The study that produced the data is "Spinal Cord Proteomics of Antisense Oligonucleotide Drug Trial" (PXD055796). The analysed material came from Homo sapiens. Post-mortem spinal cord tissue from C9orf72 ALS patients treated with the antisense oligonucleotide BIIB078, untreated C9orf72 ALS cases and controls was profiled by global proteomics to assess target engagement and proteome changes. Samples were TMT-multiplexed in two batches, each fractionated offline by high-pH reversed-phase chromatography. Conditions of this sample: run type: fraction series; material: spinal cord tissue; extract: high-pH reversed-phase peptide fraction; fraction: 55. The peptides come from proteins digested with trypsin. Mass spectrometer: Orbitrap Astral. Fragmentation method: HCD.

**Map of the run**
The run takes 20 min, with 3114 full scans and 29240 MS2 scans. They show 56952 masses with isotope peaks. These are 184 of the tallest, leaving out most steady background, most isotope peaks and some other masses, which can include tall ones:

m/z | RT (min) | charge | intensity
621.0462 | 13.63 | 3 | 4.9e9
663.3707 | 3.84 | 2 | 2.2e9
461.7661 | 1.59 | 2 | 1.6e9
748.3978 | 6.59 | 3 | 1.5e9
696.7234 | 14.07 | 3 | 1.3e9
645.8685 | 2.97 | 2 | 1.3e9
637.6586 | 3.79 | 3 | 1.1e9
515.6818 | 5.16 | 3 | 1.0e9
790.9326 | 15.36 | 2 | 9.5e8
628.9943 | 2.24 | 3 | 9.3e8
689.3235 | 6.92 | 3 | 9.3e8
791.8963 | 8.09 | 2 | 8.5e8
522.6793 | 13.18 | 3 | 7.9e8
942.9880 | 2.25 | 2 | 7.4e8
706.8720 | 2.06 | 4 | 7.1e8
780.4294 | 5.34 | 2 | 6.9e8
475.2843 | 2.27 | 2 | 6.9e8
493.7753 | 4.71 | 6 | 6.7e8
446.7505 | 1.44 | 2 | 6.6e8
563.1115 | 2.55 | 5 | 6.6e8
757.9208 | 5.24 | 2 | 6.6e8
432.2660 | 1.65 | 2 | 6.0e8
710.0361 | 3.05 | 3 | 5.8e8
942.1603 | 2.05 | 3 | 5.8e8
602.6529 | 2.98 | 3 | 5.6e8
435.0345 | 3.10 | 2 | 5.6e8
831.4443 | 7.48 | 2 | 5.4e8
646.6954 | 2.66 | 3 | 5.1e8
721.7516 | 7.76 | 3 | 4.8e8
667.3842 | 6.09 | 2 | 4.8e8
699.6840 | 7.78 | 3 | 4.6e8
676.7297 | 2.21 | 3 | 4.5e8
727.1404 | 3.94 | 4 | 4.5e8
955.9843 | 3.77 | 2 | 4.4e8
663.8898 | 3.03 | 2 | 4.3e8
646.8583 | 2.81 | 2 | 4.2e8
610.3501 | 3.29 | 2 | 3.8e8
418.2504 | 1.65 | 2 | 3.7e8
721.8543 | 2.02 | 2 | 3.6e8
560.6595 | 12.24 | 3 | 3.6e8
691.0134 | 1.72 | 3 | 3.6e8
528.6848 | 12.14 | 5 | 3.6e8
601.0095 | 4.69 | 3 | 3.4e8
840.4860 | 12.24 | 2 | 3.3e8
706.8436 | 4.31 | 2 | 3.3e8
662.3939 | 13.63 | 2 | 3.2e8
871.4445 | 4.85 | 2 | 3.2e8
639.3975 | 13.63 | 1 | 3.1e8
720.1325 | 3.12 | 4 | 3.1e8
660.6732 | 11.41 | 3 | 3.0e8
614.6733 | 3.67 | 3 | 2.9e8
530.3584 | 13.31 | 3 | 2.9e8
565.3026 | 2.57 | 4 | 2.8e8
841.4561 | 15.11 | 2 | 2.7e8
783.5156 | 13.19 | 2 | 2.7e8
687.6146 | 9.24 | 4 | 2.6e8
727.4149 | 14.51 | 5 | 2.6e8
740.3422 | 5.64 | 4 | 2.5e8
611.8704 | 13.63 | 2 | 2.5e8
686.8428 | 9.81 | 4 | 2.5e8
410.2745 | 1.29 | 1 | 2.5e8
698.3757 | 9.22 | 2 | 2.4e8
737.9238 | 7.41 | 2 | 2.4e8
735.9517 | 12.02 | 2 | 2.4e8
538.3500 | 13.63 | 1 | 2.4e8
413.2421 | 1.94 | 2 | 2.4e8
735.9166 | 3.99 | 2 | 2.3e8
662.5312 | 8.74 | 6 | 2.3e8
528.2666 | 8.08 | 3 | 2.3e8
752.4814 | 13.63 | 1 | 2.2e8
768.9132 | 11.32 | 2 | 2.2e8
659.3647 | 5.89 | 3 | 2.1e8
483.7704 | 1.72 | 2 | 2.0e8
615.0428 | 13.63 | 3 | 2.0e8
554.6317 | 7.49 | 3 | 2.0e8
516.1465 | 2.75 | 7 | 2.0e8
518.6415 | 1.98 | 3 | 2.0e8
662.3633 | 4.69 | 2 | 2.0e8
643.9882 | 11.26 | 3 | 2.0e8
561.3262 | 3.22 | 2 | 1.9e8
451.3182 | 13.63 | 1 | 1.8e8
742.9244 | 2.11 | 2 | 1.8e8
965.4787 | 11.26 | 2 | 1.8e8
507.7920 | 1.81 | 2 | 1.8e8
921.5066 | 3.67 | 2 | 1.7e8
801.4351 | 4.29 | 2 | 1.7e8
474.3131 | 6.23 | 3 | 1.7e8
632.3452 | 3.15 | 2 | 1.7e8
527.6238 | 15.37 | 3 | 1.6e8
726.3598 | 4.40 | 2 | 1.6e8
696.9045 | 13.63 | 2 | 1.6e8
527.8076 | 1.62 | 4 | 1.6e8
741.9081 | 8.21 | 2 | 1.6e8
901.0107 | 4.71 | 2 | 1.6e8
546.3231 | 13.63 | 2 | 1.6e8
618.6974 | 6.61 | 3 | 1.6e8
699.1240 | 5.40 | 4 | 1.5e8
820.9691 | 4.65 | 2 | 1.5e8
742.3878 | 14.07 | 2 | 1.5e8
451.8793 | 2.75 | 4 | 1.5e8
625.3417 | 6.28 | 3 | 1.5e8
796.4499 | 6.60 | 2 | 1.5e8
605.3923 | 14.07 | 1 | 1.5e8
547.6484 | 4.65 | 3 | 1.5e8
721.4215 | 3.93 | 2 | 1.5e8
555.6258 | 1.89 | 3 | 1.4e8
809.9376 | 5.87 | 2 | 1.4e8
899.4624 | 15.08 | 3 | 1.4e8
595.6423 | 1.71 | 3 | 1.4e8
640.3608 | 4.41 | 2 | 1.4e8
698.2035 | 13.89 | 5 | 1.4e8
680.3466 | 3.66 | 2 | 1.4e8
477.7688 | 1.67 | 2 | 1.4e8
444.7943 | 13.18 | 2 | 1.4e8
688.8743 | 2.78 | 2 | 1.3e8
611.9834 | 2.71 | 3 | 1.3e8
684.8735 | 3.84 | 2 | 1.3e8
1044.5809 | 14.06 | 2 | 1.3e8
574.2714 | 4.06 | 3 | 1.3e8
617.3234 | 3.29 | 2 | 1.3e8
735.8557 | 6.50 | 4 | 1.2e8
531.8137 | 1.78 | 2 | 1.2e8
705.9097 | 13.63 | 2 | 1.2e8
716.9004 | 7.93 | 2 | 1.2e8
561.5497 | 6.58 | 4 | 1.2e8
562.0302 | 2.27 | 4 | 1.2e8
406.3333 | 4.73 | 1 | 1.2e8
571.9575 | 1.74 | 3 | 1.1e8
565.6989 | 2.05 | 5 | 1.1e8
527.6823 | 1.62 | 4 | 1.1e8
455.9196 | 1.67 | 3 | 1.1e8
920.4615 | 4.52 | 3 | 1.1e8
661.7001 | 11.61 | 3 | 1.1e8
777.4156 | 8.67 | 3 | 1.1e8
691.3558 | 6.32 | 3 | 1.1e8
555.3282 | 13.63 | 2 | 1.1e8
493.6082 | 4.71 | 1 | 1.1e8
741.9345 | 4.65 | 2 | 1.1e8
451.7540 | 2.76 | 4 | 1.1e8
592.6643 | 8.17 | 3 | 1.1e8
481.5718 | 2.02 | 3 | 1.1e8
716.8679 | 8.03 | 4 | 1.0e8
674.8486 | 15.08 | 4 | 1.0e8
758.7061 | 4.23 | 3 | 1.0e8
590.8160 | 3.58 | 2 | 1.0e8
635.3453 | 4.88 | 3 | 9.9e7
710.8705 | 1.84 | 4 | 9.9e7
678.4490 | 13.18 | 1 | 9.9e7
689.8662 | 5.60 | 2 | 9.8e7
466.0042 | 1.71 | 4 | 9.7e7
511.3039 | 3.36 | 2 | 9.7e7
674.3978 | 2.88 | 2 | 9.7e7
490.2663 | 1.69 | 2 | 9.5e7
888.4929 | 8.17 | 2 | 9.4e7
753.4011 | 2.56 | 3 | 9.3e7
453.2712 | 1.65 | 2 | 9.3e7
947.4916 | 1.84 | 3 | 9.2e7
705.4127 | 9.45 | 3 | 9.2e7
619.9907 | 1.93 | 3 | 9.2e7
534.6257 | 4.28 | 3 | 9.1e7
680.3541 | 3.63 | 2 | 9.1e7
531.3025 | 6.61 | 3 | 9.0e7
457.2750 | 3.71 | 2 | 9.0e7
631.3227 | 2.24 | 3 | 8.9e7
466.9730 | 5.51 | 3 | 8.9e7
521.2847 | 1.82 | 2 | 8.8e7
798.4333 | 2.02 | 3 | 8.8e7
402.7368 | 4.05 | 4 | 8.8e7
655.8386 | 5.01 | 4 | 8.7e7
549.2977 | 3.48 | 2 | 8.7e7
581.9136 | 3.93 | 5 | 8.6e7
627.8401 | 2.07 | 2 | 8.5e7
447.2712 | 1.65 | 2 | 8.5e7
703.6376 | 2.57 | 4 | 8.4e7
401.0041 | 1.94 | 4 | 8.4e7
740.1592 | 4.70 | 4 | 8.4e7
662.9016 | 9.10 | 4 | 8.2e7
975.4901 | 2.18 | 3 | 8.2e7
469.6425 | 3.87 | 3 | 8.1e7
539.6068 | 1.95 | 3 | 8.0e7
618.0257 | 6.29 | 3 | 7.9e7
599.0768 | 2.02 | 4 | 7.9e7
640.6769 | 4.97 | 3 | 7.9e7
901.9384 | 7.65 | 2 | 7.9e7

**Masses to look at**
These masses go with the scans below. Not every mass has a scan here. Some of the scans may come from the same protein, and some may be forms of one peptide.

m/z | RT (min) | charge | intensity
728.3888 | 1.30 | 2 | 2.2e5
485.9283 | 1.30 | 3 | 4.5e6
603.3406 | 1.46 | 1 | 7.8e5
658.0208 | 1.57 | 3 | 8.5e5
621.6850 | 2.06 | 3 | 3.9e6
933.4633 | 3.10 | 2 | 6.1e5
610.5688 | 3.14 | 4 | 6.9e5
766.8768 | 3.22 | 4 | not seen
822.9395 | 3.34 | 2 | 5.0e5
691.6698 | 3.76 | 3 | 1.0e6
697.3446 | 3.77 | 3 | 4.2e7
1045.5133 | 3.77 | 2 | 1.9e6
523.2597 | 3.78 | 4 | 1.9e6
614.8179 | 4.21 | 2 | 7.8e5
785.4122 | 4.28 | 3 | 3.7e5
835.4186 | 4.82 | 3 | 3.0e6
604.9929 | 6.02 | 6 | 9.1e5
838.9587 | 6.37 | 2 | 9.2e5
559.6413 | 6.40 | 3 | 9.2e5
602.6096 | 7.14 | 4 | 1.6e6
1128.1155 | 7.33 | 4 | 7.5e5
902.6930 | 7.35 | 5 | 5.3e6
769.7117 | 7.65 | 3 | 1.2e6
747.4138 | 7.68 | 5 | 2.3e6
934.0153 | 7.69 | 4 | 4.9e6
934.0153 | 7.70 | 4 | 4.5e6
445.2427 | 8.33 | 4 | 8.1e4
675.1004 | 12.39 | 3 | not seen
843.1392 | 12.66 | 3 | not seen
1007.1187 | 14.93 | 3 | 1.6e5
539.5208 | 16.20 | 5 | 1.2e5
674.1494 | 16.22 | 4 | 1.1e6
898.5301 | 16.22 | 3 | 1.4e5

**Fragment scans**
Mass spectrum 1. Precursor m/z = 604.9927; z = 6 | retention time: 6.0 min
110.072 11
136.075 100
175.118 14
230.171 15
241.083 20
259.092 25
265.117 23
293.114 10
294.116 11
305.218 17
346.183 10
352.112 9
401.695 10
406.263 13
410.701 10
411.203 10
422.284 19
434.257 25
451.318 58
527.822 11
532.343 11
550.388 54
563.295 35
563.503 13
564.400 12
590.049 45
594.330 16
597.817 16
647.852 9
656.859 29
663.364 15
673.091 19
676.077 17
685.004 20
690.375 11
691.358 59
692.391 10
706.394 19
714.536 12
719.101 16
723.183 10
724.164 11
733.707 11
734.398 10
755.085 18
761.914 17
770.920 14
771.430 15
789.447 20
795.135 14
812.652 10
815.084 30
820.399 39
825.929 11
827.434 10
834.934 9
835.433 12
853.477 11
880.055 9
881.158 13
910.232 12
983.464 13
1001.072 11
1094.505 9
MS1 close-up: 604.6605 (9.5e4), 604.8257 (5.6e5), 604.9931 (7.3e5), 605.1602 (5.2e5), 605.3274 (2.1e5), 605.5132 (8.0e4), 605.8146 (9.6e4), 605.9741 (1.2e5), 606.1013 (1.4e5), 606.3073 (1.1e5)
Annotation: 451.318 y1, 550.388 y2, 422.284 y5²⁺, 590.049 y11³⁺, 676.077 y13³⁺, 719.101 y14³⁺, 795.135 y16³⁺, 881.158 y18³⁺, 434.257 b1, 563.295 b2, 691.358 b3, 820.399 b4, 983.464 b5, 1094.505 b6-H2O, 406.263 a1, 663.364 a3, 241.083 internal-EE-H2O, 259.092 internal-EE, 265.117 internal-EY-CO, 293.114 internal-EY, 136.075 imm(Y)
Ranked matches:
1. (+304.21)-EEQEYEEEVEEEPRPAAK(+304.21)PPVVK(+304.21) picked at isotope +1 [confident]
Protein: a variant or close relative of Band 4.1-like protein 2 (EPB41L2, O43491)

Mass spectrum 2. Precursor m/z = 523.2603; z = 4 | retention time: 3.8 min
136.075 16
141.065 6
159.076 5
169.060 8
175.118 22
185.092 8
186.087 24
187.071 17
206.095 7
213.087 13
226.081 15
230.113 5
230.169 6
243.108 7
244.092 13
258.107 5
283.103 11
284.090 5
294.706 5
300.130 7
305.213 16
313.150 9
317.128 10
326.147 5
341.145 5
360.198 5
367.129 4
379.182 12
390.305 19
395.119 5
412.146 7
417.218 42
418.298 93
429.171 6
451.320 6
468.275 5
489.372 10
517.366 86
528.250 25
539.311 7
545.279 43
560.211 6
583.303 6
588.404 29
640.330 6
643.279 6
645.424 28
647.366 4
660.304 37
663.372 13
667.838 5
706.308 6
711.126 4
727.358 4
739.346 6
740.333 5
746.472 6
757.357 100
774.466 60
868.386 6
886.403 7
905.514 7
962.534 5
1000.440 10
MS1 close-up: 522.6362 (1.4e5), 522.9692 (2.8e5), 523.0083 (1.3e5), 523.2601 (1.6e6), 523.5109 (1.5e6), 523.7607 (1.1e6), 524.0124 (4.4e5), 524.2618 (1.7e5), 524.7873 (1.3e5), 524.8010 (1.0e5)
Annotation: 175.118 y1, 360.198 y3, 417.218 y4, 545.279 y5, 660.304 y6, 757.357 y7, 379.182 y7²⁺, 886.403 y8, 1000.440 y9, 418.298 b1, 517.366 b2, 588.404 b3, 645.424 b4, 774.466 b5, 905.514 b6, 962.534 b7, 528.250 y5-NH3, 643.279 y6-NH3, 739.346 y7-H2O, 740.333 y7-NH3, 868.386 y8-H2O, 390.305 a1, 489.372 a2, 746.472 a5, 159.076 internal-GE-CO, 169.060 internal-GE-H2O, 185.092 internal-PD-CO, 186.087 internal-GQ, 187.071 internal-GE, 213.087 internal-PD, 226.081 internal-NE-H2O, 243.108 internal-QN, 244.092 internal-NE, 258.107 internal-AGE, 300.130 internal-GQN, 317.128 internal-MGQ, 341.145 internal-NEP, 429.171 internal-GQNE, 305.213 intact tag
Ranked matches:
1. (+304.21)-LVAGEMGQNEPDQGGQR [confident]
Protein: 3-hydroxyacyl-CoA dehydrogenase type-2 (HSD17B10, Q99714)

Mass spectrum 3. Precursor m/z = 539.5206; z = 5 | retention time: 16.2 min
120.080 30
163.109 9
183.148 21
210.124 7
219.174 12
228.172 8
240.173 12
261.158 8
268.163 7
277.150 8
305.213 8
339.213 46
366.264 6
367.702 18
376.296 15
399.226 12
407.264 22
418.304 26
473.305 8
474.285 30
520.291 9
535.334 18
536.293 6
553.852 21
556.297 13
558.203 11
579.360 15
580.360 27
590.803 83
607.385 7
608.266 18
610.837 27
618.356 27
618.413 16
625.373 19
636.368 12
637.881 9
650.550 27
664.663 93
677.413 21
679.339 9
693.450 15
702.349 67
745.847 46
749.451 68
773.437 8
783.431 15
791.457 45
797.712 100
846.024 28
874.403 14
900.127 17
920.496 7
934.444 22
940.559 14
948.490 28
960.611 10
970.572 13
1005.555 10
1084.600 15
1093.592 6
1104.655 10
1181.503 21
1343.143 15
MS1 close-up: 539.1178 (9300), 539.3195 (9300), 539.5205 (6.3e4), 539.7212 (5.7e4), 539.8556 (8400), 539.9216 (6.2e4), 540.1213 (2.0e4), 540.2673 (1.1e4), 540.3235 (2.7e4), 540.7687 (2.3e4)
Annotation: 580.360 y2, 677.413 y3, 339.213 y3²⁺, 636.368 b3, 749.451 b4, 618.356 b3-H2O, 120.080 imm(F), 305.213 intact tag
Ranked matches:
1. (+304.21)-VMTIAPGLFGTPLLTSLPEK(+304.21) [fairly confident]
Protein: 3-hydroxyacyl-CoA dehydrogenase type-2 (HSD17B10, Q99714)

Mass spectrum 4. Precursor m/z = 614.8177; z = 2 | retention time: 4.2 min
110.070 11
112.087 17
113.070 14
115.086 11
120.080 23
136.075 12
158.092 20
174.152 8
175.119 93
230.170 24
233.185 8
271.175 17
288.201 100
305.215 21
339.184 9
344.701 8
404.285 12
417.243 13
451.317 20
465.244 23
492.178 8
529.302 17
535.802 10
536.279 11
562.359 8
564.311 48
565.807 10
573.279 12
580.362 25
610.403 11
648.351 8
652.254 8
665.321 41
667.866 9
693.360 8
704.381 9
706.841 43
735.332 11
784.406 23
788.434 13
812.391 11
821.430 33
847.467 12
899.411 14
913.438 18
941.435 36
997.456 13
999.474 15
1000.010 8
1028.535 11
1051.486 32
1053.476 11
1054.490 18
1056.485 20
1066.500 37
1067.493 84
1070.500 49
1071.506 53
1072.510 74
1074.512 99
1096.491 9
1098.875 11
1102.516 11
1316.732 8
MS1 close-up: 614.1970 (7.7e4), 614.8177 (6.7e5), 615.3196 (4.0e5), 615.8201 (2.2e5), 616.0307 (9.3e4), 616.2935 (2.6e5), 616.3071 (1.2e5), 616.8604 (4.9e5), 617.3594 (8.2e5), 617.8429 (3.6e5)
Annotation: 175.119 y1, 288.201 y2, 417.243 y3, 564.311 y4, 693.360 y5, 465.244 b1, 536.279 b2, 665.321 b3, 812.391 b4, 941.435 b5, 158.092 y1-NH3, 271.175 y2-NH3, 913.438 a5, 112.087 imm(R-NH3), 120.080 imm(F), 305.215 intact tag
Ranked matches:
1. (+304.21)-C(+57.02)AEFELR [confident]
Protein: 1-phosphatidylinositol 4,5-bisphosphate phosphodiesterase gamma-2 (PLCG2, P16885)

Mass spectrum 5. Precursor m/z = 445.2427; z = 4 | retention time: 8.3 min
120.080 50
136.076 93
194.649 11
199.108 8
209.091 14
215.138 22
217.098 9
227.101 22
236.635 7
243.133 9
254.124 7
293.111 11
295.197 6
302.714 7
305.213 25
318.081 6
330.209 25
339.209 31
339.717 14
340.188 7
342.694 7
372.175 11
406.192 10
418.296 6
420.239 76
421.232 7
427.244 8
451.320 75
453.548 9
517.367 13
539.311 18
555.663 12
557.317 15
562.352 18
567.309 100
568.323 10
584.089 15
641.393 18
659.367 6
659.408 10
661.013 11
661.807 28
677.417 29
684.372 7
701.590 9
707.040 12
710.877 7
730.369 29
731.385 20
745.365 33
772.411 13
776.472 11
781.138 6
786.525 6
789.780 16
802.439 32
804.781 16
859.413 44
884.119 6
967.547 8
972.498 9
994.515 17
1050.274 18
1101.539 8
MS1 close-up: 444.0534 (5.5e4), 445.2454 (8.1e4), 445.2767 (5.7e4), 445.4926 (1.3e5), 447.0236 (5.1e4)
Annotation: 451.320 y1, 677.417 y3, 339.209 y3²⁺, 420.239 b1, 567.309 b2, 730.369 b3, 859.413 b4, 972.498 b5, 1101.539 b6, 562.352 y2-H2O, 659.408 y3-H2O, 330.209 y3-H2O²⁺, 539.311 a2, 199.108 internal-EP-CO, 209.091 internal-EP-H2O, 215.138 internal-EL-CO, 227.101 internal-EP, 243.133 internal-EL, 293.111 internal-YE, 340.188 internal-LEP, 372.175 internal-ELE, 120.080 imm(F), 136.076 imm(Y), 305.213 intact tag
Ranked matches:
1. (+304.21)-DFYELEPEK(+304.21) [confident]
Protein: Glycogen phosphorylase, brain form (PYGB, P11216)

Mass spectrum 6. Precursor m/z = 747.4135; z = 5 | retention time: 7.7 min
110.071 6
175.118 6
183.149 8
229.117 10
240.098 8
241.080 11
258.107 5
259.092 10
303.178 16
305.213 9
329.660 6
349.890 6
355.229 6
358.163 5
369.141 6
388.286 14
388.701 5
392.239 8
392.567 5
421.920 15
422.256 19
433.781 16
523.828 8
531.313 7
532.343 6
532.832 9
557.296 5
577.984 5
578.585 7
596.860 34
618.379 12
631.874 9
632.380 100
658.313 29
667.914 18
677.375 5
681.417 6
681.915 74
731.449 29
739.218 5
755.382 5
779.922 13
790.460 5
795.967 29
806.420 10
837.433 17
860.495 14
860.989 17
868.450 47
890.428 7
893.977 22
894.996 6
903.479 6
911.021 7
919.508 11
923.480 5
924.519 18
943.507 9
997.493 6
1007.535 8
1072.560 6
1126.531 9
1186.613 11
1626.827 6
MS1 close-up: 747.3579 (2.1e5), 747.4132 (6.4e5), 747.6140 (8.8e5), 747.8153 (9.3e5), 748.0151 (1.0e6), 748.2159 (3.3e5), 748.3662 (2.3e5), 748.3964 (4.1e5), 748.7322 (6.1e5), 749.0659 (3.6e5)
Annotation: 175.118 y1, 303.178 y2, 658.313 y5, 329.660 y5²⁺, 868.450 y7, 997.493 y8, 1126.531 y9, 779.922 y10²⁺, 837.433 y11²⁺, 893.977 y12²⁺, 943.507 y13²⁺, 1007.535 y14²⁺, 433.781 b2²⁺, 532.832 b4²⁺, 596.860 b5²⁺, 632.380 b6²⁺, 681.915 b7²⁺, 731.449 b8²⁺, 795.967 b9²⁺, 860.495 b10²⁺, 924.519 b11²⁺, 523.828 b4-H2O²⁺, 229.117 internal-VE, 240.098 internal-EQ-H2O, 241.080 internal-EE-H2O, 258.107 internal-EQ, 259.092 internal-EE, 358.163 internal-VEE, 677.375 internal-DK(+304.21)E, 790.460 internal-LDK(+304.21)E, 806.420 internal-DK(+304.21)EE, 305.213 intact tag, 860.989 b10²⁺ M+1
Ranked matches:
1. (+304.21)-K(+304.21)EPTQAVVEEQVLDK(+304.21)EEPLPEEQR [confident]
Protein: Band 4.1-like protein 2 (EPB41L2, O43491)

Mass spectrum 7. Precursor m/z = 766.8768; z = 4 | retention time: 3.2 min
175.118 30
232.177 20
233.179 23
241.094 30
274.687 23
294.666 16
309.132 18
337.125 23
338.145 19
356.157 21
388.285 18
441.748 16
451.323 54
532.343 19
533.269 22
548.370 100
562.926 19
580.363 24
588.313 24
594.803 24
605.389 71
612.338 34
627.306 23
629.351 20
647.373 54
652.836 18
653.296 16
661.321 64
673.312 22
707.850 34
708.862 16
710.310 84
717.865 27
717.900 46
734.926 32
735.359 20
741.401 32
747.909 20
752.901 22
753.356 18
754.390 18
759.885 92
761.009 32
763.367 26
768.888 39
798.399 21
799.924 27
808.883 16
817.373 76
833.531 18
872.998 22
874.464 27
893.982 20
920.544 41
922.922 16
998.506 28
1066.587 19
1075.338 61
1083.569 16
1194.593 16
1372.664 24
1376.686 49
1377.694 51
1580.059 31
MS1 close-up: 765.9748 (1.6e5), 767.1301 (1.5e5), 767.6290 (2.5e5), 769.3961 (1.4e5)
Annotation: 451.323 y1, 548.370 y2, 274.687 y2²⁺, 605.389 y3, 710.310 b10²⁺, 817.373 b12²⁺, 922.922 b14²⁺, 612.338 b3-H2O, 661.321 b10-H3PO4²⁺, 717.865 b11-H3PO4²⁺
Ranked matches:
1. (+304.21)-SHTS(+79.97)EGAHLDITPNSGAAGNSAGPK(+304.21) [leaning]
2. (+304.21)-S(+79.97)HTSEGAHLDITPNSGAAGNSAGPK(+304.21) [doubtful]
These differ only in where the modification sits.
Protein: Protein NDRG1 (NDRG1, Q92597), if the peptide is right

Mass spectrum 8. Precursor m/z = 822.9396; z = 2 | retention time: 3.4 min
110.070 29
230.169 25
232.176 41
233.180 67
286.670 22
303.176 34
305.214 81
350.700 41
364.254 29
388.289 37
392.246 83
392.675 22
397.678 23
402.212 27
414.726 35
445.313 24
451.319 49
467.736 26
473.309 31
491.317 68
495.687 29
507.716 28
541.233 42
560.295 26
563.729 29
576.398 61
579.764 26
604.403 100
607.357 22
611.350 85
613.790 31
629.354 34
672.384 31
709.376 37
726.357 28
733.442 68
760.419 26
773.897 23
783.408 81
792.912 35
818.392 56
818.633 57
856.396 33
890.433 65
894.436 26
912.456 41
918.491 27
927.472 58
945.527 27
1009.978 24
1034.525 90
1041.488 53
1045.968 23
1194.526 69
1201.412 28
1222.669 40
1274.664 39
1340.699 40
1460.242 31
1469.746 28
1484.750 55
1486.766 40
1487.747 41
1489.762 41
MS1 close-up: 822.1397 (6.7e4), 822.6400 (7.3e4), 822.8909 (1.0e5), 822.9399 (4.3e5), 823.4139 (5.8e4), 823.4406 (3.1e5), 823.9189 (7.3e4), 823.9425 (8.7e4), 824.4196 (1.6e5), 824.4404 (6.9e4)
Annotation: 451.319 y1, 611.350 y2, 783.408 y4, 912.456 y5, 1041.488 y6, 392.246 b1, 491.317 b2, 604.403 b3, 733.442 b4, 1034.525 b7, 894.436 y5-H2O, 473.309 b2-H2O, 364.254 a1, 576.398 a3, 305.214 intact tag
Ranked matches:
1. (+304.21)-SVIEEGDC(+57.02)K(+304.21) [confident]
Protein: Glycogen phosphorylase, brain form (PYGB, P11216)

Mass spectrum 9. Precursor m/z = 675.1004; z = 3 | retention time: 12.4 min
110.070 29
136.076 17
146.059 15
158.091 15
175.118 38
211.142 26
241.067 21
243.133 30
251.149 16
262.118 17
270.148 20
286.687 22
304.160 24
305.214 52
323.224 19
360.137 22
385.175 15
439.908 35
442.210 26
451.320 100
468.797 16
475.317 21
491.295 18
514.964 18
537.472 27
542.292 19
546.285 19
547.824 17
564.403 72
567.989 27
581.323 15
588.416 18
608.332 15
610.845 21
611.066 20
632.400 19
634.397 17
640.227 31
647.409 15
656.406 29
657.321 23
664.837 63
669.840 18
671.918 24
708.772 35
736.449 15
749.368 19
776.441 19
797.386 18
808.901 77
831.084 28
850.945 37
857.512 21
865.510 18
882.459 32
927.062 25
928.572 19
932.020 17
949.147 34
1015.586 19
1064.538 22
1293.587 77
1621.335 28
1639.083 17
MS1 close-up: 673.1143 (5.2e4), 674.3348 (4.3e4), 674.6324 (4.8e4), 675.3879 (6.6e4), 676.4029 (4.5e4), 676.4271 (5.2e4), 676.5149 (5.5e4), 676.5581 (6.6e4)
Annotation: 451.320 y1, 564.403 y2, 475.317 b2, 928.572 b7, 632.400 y9-H2O²⁺, 110.070 imm(H), 305.214 intact tag
Ranked matches:
1. (+304.21)-GILPGVSPLALHIK(+304.21) [fairly confident]
Protein: Inactive phospholipase C-like protein 1 (PLCL1, Q15111)

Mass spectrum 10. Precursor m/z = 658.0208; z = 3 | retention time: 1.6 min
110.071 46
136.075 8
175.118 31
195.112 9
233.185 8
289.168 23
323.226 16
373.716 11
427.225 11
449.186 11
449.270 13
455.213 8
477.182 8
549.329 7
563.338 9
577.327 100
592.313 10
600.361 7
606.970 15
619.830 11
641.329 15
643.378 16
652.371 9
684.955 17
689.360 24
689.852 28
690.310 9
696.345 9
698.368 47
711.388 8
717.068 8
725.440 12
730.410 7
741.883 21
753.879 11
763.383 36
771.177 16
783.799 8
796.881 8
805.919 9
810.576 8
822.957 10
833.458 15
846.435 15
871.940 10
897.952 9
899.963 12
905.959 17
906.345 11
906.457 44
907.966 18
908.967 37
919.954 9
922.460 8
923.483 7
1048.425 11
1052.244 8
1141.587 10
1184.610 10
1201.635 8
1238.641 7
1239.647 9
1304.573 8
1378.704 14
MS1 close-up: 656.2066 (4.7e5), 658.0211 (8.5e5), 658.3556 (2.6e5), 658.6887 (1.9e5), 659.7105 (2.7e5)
Annotation: 175.118 y1, 373.716 y6²⁺, 833.458 y7, 1201.635 y11, 698.368 y13²⁺, 805.919 y15²⁺, 449.270 b2, 577.327 b3, 600.361 y5-H2O, 1184.610 y11-NH3, 592.313 y11-H2O²⁺, 641.329 y12-NH3²⁺, 1378.704 y13-NH3, 689.360 y13-H2O²⁺, 689.852 y13-NH3²⁺, 753.879 y14-NH3²⁺, 549.329 a3
Ranked matches:
1. (+304.21)-GSQPPPAAESQSSLRR [fairly confident]
Protein: Band 4.1-like protein 2 (EPB41L2, O43491)

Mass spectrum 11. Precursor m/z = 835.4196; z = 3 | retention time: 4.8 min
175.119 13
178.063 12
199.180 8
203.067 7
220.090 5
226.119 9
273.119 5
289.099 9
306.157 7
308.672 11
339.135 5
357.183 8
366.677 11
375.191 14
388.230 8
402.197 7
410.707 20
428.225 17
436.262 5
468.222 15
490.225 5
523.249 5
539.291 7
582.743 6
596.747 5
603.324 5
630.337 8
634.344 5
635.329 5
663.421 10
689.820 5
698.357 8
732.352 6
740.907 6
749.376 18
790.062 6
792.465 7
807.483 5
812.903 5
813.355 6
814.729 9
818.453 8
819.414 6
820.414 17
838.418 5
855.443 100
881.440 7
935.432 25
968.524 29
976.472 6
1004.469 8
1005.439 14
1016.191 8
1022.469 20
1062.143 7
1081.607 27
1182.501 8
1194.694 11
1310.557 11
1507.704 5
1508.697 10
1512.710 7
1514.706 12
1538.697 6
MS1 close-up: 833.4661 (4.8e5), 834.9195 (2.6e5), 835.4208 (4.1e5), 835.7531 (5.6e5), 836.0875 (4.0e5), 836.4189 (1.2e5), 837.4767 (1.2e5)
Annotation: 175.119 y1, 388.230 y3, 630.337 y5, 855.443 y7, 428.225 y7²⁺, 968.524 y8, 1081.607 y9, 1194.694 y10, 634.344 b3, 749.376 b4, 820.414 b5, 935.432 b6, 1022.469 b7, 1182.501 b8, 1310.557 b9, 838.418 y7-NH3, 732.352 b4-NH3, 1004.469 b7-H2O, 1005.439 b7-NH3, 203.067 internal-N(+0.98)S, 226.119 internal-PQ, 289.099 internal-C(+57.02)Q, 468.222 internal-PQNQ
Ranked matches:
1. (+304.21)-NTNDAN(+0.98)SC(+57.02)QIIIPQNQVNR [confident]
Protein: Rab GDP dissociation inhibitor alpha (GDI1, P31150) (or a close relative)

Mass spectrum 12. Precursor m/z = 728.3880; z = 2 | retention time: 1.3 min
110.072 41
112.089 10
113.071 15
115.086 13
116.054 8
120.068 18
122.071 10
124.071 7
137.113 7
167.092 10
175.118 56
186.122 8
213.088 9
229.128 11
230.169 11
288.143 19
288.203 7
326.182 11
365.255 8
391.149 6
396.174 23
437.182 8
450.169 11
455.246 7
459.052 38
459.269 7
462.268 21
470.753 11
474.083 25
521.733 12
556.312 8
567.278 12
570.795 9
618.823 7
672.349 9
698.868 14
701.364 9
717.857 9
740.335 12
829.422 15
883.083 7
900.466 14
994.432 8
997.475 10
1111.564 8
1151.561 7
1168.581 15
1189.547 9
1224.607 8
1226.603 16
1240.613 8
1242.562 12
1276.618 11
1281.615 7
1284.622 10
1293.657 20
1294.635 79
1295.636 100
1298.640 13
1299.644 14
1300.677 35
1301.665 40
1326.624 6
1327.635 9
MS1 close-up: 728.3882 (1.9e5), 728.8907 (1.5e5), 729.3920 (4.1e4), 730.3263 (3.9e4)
Annotation: 175.118 y1, 288.203 y2, 459.269 y4, 701.364 y7, 829.422 y8, 900.466 y9, 556.312 b2, 470.753 b6²⁺, 1111.564 b8, 1168.581 b9, 997.475 y10-NH3, 1151.561 b9-NH3, 110.072 imm(H)
Ranked matches:
1. (+304.21)-HNAQGQGNGLR [confident]
Protein: Protein phosphatase 1A (PPM1A, P35813)

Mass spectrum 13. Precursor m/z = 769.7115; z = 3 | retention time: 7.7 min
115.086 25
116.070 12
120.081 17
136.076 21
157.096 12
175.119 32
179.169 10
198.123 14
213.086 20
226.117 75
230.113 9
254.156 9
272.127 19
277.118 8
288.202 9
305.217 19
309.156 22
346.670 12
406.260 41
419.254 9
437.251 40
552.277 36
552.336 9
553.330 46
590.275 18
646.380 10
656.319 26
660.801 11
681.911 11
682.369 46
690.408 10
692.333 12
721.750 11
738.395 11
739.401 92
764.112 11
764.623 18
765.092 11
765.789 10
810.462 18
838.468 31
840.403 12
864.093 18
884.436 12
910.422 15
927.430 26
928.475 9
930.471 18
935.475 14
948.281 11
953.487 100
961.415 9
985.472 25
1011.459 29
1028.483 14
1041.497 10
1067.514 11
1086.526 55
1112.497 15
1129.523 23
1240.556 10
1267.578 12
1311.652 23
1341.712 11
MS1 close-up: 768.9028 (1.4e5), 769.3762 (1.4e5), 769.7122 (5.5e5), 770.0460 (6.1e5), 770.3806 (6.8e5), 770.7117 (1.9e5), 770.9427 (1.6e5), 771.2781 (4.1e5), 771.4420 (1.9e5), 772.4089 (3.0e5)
Annotation: 175.119 y1, 437.251 y3, 552.277 y4, 840.403 y6, 927.430 y7, 1028.483 y8, 1129.523 y9, 406.260 b1, 553.330 b2, 682.369 b3, 739.401 b4, 838.468 b5, 953.487 b6, 985.472 b15²⁺, 692.333 y5-NH3, 346.670 y5-NH3²⁺, 1011.459 y8-NH3, 1112.497 y9-NH3, 1240.556 y10-NH3, 935.475 b6-H2O, 810.462 a5, 157.096 internal-GV, 198.123 internal-PQ-CO, 213.086 internal-DP, 226.117 internal-PQ, 230.113 internal-QT, 277.118 internal-FE, 120.081 imm(F), 136.076 imm(Y)
Ranked matches:
1. (+304.21)-TFEGVDPQTTSMR(+0.98)DVYR [fairly confident]
Protein: Rab GDP dissociation inhibitor alpha (GDI1, P31150)

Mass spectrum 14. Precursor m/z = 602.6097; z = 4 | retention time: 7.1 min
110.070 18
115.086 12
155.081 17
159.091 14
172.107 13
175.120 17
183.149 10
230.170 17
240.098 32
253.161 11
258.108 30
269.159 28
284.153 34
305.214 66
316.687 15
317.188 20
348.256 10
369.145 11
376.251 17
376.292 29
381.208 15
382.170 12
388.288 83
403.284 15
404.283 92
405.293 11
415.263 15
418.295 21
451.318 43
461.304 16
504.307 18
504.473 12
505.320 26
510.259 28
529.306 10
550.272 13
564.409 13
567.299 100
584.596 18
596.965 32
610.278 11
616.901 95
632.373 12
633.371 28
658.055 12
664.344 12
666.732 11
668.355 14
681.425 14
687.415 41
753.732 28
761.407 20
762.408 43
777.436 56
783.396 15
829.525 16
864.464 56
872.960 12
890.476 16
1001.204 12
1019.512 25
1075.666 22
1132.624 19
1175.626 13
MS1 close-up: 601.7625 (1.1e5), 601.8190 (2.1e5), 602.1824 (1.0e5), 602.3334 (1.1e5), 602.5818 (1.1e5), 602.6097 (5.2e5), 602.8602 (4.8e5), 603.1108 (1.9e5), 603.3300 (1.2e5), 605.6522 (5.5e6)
Annotation: 175.120 y1, 567.299 y5, 284.153 y5²⁺, 777.436 y7, 864.464 y8, 404.283 b1, 687.415 b3, 616.901 b5²⁺, 550.272 y5-NH3, 376.292 a1, 829.525 internal-PWLK(+304.21), 110.070 imm(H), 159.091 imm(W), 305.214 intact tag
Ranked matches:
1. (+304.21)-VPWLK(+304.21)PGRSPLPSHAR picked at isotope +1 [leaning]
Protein: Isoform 3 of Myelin basic protein (MBP, P02686-3), if the peptide is right

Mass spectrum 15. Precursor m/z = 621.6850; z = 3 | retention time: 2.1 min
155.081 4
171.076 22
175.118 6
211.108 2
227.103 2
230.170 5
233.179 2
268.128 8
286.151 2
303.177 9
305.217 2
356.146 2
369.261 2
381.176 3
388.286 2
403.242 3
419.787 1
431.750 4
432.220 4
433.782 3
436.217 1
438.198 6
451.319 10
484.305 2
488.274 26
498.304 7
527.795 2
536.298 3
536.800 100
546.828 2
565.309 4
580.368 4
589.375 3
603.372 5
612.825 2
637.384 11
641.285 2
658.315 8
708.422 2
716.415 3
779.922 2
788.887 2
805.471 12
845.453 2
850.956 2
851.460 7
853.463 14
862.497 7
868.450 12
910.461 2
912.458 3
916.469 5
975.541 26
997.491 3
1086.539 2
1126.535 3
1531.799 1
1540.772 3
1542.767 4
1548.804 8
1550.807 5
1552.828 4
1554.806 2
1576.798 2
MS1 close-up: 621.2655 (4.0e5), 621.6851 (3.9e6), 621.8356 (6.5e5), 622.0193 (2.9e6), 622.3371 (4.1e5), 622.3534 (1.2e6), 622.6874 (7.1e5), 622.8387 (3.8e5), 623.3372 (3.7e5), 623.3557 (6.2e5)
Against scan 6, this peptide measures about 1870.00 Da lighter. Shared peaks include that scan's b2²⁺, y1, y2, y5, y7, y8 and y9.
Annotation: 175.118 y1, 303.177 y2, 432.220 y3, 658.315 y5, 868.450 y7, 997.491 y8, 1126.535 y9, 369.261 b1²⁺, 433.782 b2²⁺, 498.304 b3²⁺, 546.828 b4²⁺, 603.372 b5²⁺, 716.415 b7²⁺, 286.151 y2-NH3, 641.285 y5-NH3, 305.217 intact tag
Ranked matches:
1. (+304.21)-K(+304.21)EEPLPEEQR [confident]
Protein: Band 4.1-like protein 2 (EPB41L2, O43491)

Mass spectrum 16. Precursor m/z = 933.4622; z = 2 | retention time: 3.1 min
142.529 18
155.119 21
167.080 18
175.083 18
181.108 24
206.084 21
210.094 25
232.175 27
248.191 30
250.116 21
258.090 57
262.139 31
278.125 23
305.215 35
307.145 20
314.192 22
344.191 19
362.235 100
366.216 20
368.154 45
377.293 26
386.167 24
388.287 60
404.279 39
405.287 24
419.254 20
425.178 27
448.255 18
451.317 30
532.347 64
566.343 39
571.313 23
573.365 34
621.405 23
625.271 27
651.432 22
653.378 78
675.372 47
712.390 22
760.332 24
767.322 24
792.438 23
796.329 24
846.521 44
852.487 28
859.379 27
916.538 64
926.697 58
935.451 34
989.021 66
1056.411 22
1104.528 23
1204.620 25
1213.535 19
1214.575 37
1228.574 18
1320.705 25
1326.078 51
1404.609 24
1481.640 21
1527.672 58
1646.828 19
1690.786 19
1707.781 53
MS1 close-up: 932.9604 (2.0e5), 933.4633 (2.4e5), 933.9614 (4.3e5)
Annotation: 451.317 y1, 566.343 y2, 653.378 y3, 362.235 b1, 419.254 b2, 935.451 b6, 1213.535 b8, 305.215 intact tag
Ranked matches:
1. (+304.21)-GGIC(+57.02)QDYDSDK(+304.21) [confident]
Protein: Copine-6 (CPNE6, O95741)

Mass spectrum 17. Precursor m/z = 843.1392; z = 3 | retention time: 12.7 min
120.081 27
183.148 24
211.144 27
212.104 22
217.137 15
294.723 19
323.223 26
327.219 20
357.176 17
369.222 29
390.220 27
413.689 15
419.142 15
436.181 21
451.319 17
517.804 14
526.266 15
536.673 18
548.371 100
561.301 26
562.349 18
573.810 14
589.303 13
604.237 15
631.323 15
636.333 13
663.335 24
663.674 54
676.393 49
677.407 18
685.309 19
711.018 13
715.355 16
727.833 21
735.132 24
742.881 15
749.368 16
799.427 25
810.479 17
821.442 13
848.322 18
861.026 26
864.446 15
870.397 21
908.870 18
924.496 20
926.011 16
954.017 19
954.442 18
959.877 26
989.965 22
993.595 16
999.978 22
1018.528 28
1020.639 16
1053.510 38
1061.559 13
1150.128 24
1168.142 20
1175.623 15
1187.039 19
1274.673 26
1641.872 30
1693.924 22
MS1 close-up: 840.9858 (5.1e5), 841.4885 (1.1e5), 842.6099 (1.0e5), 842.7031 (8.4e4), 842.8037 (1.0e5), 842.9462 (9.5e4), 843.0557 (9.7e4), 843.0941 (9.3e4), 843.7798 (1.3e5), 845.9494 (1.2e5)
Annotation: 451.319 y1, 548.371 y2, 677.407 y3, 1693.924 y12, 517.804 b6²⁺, 676.393 b8²⁺, 926.011 b13²⁺, 120.081 imm(F)
Ranked matches:
1. (+304.21)-ERMLLSFK(+42.01)LSSDPEPK(+304.21) [doubtful]
Protein: Protein RRP5 homolog (PDCD11, Q14690), if the peptide is right

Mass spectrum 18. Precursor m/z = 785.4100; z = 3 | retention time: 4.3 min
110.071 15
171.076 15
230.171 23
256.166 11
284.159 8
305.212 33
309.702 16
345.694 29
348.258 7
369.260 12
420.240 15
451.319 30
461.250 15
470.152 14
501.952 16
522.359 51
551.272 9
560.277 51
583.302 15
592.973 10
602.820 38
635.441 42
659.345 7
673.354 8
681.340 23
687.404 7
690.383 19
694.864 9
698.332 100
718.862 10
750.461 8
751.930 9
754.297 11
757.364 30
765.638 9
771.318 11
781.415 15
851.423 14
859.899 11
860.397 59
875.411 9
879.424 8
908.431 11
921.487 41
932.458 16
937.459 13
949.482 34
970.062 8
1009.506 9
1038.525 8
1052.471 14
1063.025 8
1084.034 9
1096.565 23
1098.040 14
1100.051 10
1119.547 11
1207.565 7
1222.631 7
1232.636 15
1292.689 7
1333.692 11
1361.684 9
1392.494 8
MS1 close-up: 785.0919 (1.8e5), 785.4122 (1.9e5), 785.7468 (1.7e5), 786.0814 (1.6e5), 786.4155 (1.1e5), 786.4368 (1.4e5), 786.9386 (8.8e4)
Annotation: 451.319 y1, 522.359 y2, 635.441 y3, 750.461 y4, 1292.689 y9, 690.383 b4, 345.694 b4²⁺, 949.482 b7, 1119.547 b9, 560.277 b9²⁺, 1232.636 b10, 1361.684 b11, 681.340 b11²⁺, 860.397 b14²⁺, 694.864 y10-NH3²⁺, 673.354 b4-NH3, 932.458 b7-NH3, 551.272 b9-H2O²⁺, 908.431 b15-NH3²⁺, 921.487 a7, 284.159 internal-P(+15.99)GI, 305.212 intact tag
Ranked matches:
1. (+304.21)-RGGDAGMP(+15.99)GIEENDLAK(+304.21) [leaning]
2. (+304.21)-RGGDAGM(+15.99)PGIEENDLAK(+304.21) [doubtful]
These differ only in where the modification sits.
Protein: Protein GOLM2 (GOLM2, Q6P4E1)

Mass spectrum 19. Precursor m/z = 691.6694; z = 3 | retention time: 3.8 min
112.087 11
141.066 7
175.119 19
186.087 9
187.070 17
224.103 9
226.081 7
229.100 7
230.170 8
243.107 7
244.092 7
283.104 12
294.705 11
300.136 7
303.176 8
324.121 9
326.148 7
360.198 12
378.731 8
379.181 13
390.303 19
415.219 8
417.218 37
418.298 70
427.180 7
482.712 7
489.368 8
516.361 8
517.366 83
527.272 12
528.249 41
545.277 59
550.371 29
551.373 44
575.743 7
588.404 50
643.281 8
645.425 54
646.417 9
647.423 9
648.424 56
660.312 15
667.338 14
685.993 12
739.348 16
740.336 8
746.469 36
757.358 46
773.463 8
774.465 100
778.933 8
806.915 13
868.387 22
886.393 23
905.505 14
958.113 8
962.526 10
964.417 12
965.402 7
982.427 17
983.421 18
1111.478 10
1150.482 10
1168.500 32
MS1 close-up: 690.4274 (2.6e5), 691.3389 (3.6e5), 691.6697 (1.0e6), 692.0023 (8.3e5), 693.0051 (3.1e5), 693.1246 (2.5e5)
Against scan 2, the neutral mass is about 17.03 Da lighter. The peaks in common include scan 2's y1, y3, y4, y5, y6, y7, y7²⁺ and y8. Shifted by that mass: scan 2's y9 to 983.421.
Annotation: 175.119 y1, 303.176 y2, 360.198 y3, 417.218 y4, 545.277 y5, 660.312 y6, 757.358 y7, 379.181 y7²⁺, 886.393 y8, 983.421 y9, 1111.478 y10, 1168.500 y11, 418.298 b1, 517.366 b2, 588.404 b3, 645.425 b4, 774.465 b5, 905.505 b6, 962.526 b7, 528.249 y5-NH3, 643.281 y6-NH3, 739.348 y7-H2O, 740.336 y7-NH3, 868.387 y8-H2O, 965.402 y9-H2O, 1150.482 y11-H2O, 575.743 y11-H2O²⁺, 390.303 a1, 489.368 a2, 746.469 a5, 685.993 precursor-NH3³⁺, 186.087 internal-GQ, 187.070 internal-GE, 226.081 internal-QN(-17.03), 243.107 internal-QGG, 244.092 internal-DQ, 283.104 internal-GQN(-17.03), 324.121 internal-N(-17.03)EP, 112.087 imm(R-NH3)
Ranked matches:
1. (+304.21)-LVAGEMGQN(-17.03)EPDQGGQR [leaning]
2. (+304.21)-LVAGEMGQ(-17.03)NEPDQGGQR [doubtful]
These differ only in where the modification sits.
Protein: 3-hydroxyacyl-CoA dehydrogenase type-2 (HSD17B10, Q99714), if the peptide is right

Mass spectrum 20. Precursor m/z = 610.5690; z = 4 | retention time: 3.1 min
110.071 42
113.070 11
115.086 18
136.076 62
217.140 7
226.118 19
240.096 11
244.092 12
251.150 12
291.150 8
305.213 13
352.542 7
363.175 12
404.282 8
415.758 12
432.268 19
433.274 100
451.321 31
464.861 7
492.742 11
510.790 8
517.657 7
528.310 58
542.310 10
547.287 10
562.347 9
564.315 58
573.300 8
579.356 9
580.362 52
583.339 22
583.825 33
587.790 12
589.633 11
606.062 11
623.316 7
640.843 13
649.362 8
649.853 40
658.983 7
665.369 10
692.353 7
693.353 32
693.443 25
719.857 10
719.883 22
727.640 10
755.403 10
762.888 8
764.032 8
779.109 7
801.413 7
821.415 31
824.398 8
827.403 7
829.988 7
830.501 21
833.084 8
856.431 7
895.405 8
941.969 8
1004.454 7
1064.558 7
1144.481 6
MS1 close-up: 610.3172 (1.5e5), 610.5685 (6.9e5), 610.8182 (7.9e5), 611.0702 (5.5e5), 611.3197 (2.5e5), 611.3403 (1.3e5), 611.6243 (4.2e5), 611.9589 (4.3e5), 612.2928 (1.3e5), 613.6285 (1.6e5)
Annotation: 451.321 y1, 580.362 y2, 693.443 y3, 830.501 y4, 415.758 y4²⁺, 528.310 y6²⁺, 352.542 y6³⁺, 433.274 b1, 564.315 b2, 693.353 b3, 821.415 b4, 562.347 y2-H2O, 583.825 y7-H2O²⁺, 719.883 y9-NH3²⁺, 801.413 y10-NH3²⁺, 547.287 b2-NH3, 665.369 a3, 606.062 precursor-H2O⁴⁺, 226.118 internal-PQ, 251.150 internal-HL, 363.175 internal-PQH, 110.071 imm(H), 136.076 imm(Y), 305.213 intact tag
Ranked matches:
1. (+304.21)-QMEQYRDQ(+0.98)PQHLEK(+304.21) [leaning]
2. (+304.21)-QMEQYRDQPQHLEK(+304.21) picked at isotope +1 [doubtful]
Either deamidation, or the instrument picked a heavier isotope.
Protein: Pleckstrin homology domain-containing family A member 7 (PLEKHA7, Q6IQ23)

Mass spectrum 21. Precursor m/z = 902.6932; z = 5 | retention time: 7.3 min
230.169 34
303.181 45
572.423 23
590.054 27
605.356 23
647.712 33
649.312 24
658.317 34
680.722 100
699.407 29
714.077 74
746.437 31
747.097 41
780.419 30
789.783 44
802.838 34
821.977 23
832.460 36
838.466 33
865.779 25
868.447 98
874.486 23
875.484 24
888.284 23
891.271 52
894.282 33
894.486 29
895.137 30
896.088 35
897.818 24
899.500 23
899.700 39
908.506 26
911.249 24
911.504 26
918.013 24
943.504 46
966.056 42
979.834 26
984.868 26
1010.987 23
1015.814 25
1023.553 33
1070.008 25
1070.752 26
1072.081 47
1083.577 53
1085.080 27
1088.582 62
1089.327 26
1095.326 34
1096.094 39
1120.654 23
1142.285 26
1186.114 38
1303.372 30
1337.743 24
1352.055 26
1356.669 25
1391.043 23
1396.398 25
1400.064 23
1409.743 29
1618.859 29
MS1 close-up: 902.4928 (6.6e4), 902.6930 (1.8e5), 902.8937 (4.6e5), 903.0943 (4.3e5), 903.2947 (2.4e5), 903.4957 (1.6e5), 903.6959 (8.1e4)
Relative to scan 6, the neutral mass is about 776.40 Da heavier. Recurring here: that scan's y2, y5, y7 and y13²⁺. Moved by the same mass, divided by the ion's charge: that scan's b2²⁺ to 821.977 (b7²⁺ here).
Annotation: 303.181 y2, 658.317 y5, 868.447 y7, 943.504 y13²⁺, 1072.081 y15²⁺, 1186.114 y17²⁺, 649.312 b4, 821.977 b7²⁺, 680.722 b11³⁺, 789.783 b14³⁺, 875.484 b16³⁺, 908.506 b17³⁺, 605.356 internal-GDK(+304.21)
Ranked matches:
1. (+304.21)-DGGDK(+304.21)K(+304.21)EPTQAVVEEQVLDK(+304.21)EEPLPEEQR [fairly confident]
Protein: Band 4.1-like protein 2 (EPB41L2, O43491)

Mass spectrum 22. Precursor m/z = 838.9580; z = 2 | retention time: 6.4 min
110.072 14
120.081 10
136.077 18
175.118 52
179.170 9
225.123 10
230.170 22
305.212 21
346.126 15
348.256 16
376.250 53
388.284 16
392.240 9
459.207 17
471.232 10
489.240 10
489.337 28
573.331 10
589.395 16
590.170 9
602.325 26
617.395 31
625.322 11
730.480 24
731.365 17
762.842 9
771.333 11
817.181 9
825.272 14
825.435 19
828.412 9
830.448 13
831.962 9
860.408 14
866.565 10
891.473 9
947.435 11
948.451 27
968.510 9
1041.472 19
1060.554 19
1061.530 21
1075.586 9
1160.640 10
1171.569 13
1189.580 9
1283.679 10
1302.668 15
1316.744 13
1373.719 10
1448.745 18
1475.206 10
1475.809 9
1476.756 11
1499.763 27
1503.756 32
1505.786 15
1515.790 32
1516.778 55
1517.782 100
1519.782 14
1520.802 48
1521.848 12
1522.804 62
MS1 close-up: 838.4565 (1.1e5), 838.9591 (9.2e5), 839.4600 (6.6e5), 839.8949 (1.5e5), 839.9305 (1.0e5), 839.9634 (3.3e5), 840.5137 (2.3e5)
Annotation: 175.118 y1, 489.240 y4, 602.325 y5, 731.365 y6, 860.408 y7, 947.435 y8, 376.250 b1, 489.337 b2, 617.395 b3, 730.480 b4, 1075.586 b7, 1316.744 b9, 471.232 y4-H2O, 1171.569 y10-NH3, 1283.679 y11-H2O, 348.256 a1, 589.395 a3, 830.448 precursor-NH3²⁺, 346.126 internal-SEE, 459.207 internal-ISEE, 305.212 intact tag
Ranked matches:
1. (+304.21)-ALQISEEIQGER [confident]
Protein: Tetratricopeptide repeat protein 19, mitochondrial (TTC19, Q6DKK2)

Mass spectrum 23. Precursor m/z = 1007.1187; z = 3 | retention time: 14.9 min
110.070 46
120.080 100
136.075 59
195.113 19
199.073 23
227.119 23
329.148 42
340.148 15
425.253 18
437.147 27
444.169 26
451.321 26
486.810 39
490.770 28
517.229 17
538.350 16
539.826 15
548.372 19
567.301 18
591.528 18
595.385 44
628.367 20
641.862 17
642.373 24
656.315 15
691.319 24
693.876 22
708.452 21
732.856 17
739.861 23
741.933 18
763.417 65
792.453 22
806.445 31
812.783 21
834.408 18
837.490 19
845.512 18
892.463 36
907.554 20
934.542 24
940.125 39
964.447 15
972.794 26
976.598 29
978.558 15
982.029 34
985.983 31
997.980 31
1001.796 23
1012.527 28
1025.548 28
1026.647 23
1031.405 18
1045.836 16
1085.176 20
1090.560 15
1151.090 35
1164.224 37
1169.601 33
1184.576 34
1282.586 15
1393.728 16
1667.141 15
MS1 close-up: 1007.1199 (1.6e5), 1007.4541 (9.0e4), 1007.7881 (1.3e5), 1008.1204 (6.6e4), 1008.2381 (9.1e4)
Annotation: 329.148 y2, 1184.576 y9, 763.417 b4, 892.463 b5, 120.080 imm(F), 136.075 imm(Y)
Ranked matches:
1. (+304.21)-VTEEEFC(+57.02)EAFC(+57.02)ELC(+57.02)TRPEVYF [tentative]
Protein: Inactive phospholipase C-like protein 1 (PLCL1, Q15111), if the peptide is right

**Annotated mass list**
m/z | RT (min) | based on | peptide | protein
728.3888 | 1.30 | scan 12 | (+304.21)-HNAQGQGNGLR | PPM1A
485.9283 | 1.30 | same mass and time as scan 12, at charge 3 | (+304.21)-HNAQGQGNGLR | PPM1A
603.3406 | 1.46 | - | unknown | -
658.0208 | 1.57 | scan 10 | (+304.21)-GSQPPPAAESQSSLRR | EPB41L2
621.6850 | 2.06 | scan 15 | (+304.21)-K(+304.21)EEPLPEEQR | EPB41L2
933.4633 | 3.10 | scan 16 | (+304.21)-GGIC(+57.02)QDYDSDK(+304.21) | CPNE6
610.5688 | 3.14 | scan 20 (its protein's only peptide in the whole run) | (+304.21)-QMEQYRDQ(+0.98)PQHLEK(+304.21) (uncertain) | PLEKHA7 (rests on one peptide)
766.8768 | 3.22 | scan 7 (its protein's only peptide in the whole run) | (+304.21)-SHTS(+79.97)EGAHLDITPNSGAAGNSAGPK(+304.21) (uncertain) | NDRG1, if the peptide is right (rests on one peptide)
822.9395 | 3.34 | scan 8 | (+304.21)-SVIEEGDC(+57.02)K(+304.21) | PYGB
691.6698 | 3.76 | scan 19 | (+304.21)-LVAGEMGQN(-17.03)EPDQGGQR (uncertain) | HSD17B10, if the peptide is right
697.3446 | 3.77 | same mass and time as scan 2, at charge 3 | (+304.21)-LVAGEMGQNEPDQGGQR | HSD17B10
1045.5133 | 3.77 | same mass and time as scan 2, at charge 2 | (+304.21)-LVAGEMGQNEPDQGGQR | HSD17B10
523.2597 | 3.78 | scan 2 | (+304.21)-LVAGEMGQNEPDQGGQR | HSD17B10
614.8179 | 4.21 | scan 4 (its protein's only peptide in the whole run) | (+304.21)-C(+57.02)AEFELR | PLCG2 (rests on one peptide)
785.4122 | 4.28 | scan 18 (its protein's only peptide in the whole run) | (+304.21)-RGGDAGMP(+15.99)GIEENDLAK(+304.21) (site uncertain) | GOLM2 (rests on one peptide)
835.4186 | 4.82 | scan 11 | (+304.21)-NTNDAN(+0.98)SC(+57.02)QIIIPQNQVNR | GDI1 (or a close relative)
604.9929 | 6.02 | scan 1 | (+304.21)-EEQEYEEEVEEEPRPAAK(+304.21)PPVVK(+304.21) picked at isotope +1 | a variant or close relative of EPB41L2
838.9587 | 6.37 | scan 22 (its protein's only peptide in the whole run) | (+304.21)-ALQISEEIQGER | TTC19 (rests on one peptide)
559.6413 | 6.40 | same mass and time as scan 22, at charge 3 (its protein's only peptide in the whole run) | (+304.21)-ALQISEEIQGER | TTC19 (rests on one peptide)
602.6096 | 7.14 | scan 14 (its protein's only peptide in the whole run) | (+304.21)-VPWLK(+304.21)PGRSPLPSHAR picked at isotope +1 (uncertain) | MBP, if the peptide is right (rests on one peptide)
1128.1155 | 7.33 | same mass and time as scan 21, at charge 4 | (+304.21)-DGGDK(+304.21)K(+304.21)EPTQAVVEEQVLDK(+304.21)EEPLPEEQR | EPB41L2
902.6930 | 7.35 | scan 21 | (+304.21)-DGGDK(+304.21)K(+304.21)EPTQAVVEEQVLDK(+304.21)EEPLPEEQR | EPB41L2
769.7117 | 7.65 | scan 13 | (+304.21)-TFEGVDPQTTSMR(+0.98)DVYR | GDI1
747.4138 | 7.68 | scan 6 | (+304.21)-K(+304.21)EPTQAVVEEQVLDK(+304.21)EEPLPEEQR | EPB41L2
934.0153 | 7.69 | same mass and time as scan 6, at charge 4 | (+304.21)-K(+304.21)EPTQAVVEEQVLDK(+304.21)EEPLPEEQR | EPB41L2
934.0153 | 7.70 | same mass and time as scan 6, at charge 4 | (+304.21)-K(+304.21)EPTQAVVEEQVLDK(+304.21)EEPLPEEQR | EPB41L2
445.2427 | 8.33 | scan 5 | (+304.21)-DFYELEPEK(+304.21) | PYGB
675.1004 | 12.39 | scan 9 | (+304.21)-GILPGVSPLALHIK(+304.21) | PLCL1
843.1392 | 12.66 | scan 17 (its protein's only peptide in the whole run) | (+304.21)-ERMLLSFK(+42.01)LSSDPEPK(+304.21) (only a guess) | PDCD11, if the peptide is right (rests on one peptide)
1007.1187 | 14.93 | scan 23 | (+304.21)-VTEEEFC(+57.02)EAFC(+57.02)ELC(+57.02)TRPEVYF (uncertain) | PLCL1, if the peptide is right
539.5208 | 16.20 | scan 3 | (+304.21)-VMTIAPGLFGTPLLTSLPEK(+304.21) | HSD17B10
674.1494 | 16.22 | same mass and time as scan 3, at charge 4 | (+304.21)-VMTIAPGLFGTPLLTSLPEK(+304.21) | HSD17B10
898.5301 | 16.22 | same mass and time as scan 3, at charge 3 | (+304.21)-VMTIAPGLFGTPLLTSLPEK(+304.21) | HSD17B10

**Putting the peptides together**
- Scans 1, 6, 10, 15 and 21: 5 peptides of Band 4.1-like protein 2 (EPB41L2, O43491) or of its close relatives.
- Scans 2 and 3: 2 peptides of 3-hydroxyacyl-CoA dehydrogenase type-2 (HSD17B10, Q99714). These scans cover residues 131-147 and 193-212 of its 261 residues. Scan 19 may belong here too.
- Scans 5 and 8: 2 peptides of Glycogen phosphorylase, brain form (PYGB, P11216). These scans cover residues 430-438 and 471-479 of its 843 residues.
- Scans 11 and 13: 2 peptides of Rab GDP dissociation inhibitor alpha (GDI1, P31150). These scans cover residues 157-173 and 310-328 of its 447 residues. 1 of the peptides could also come from a close relative.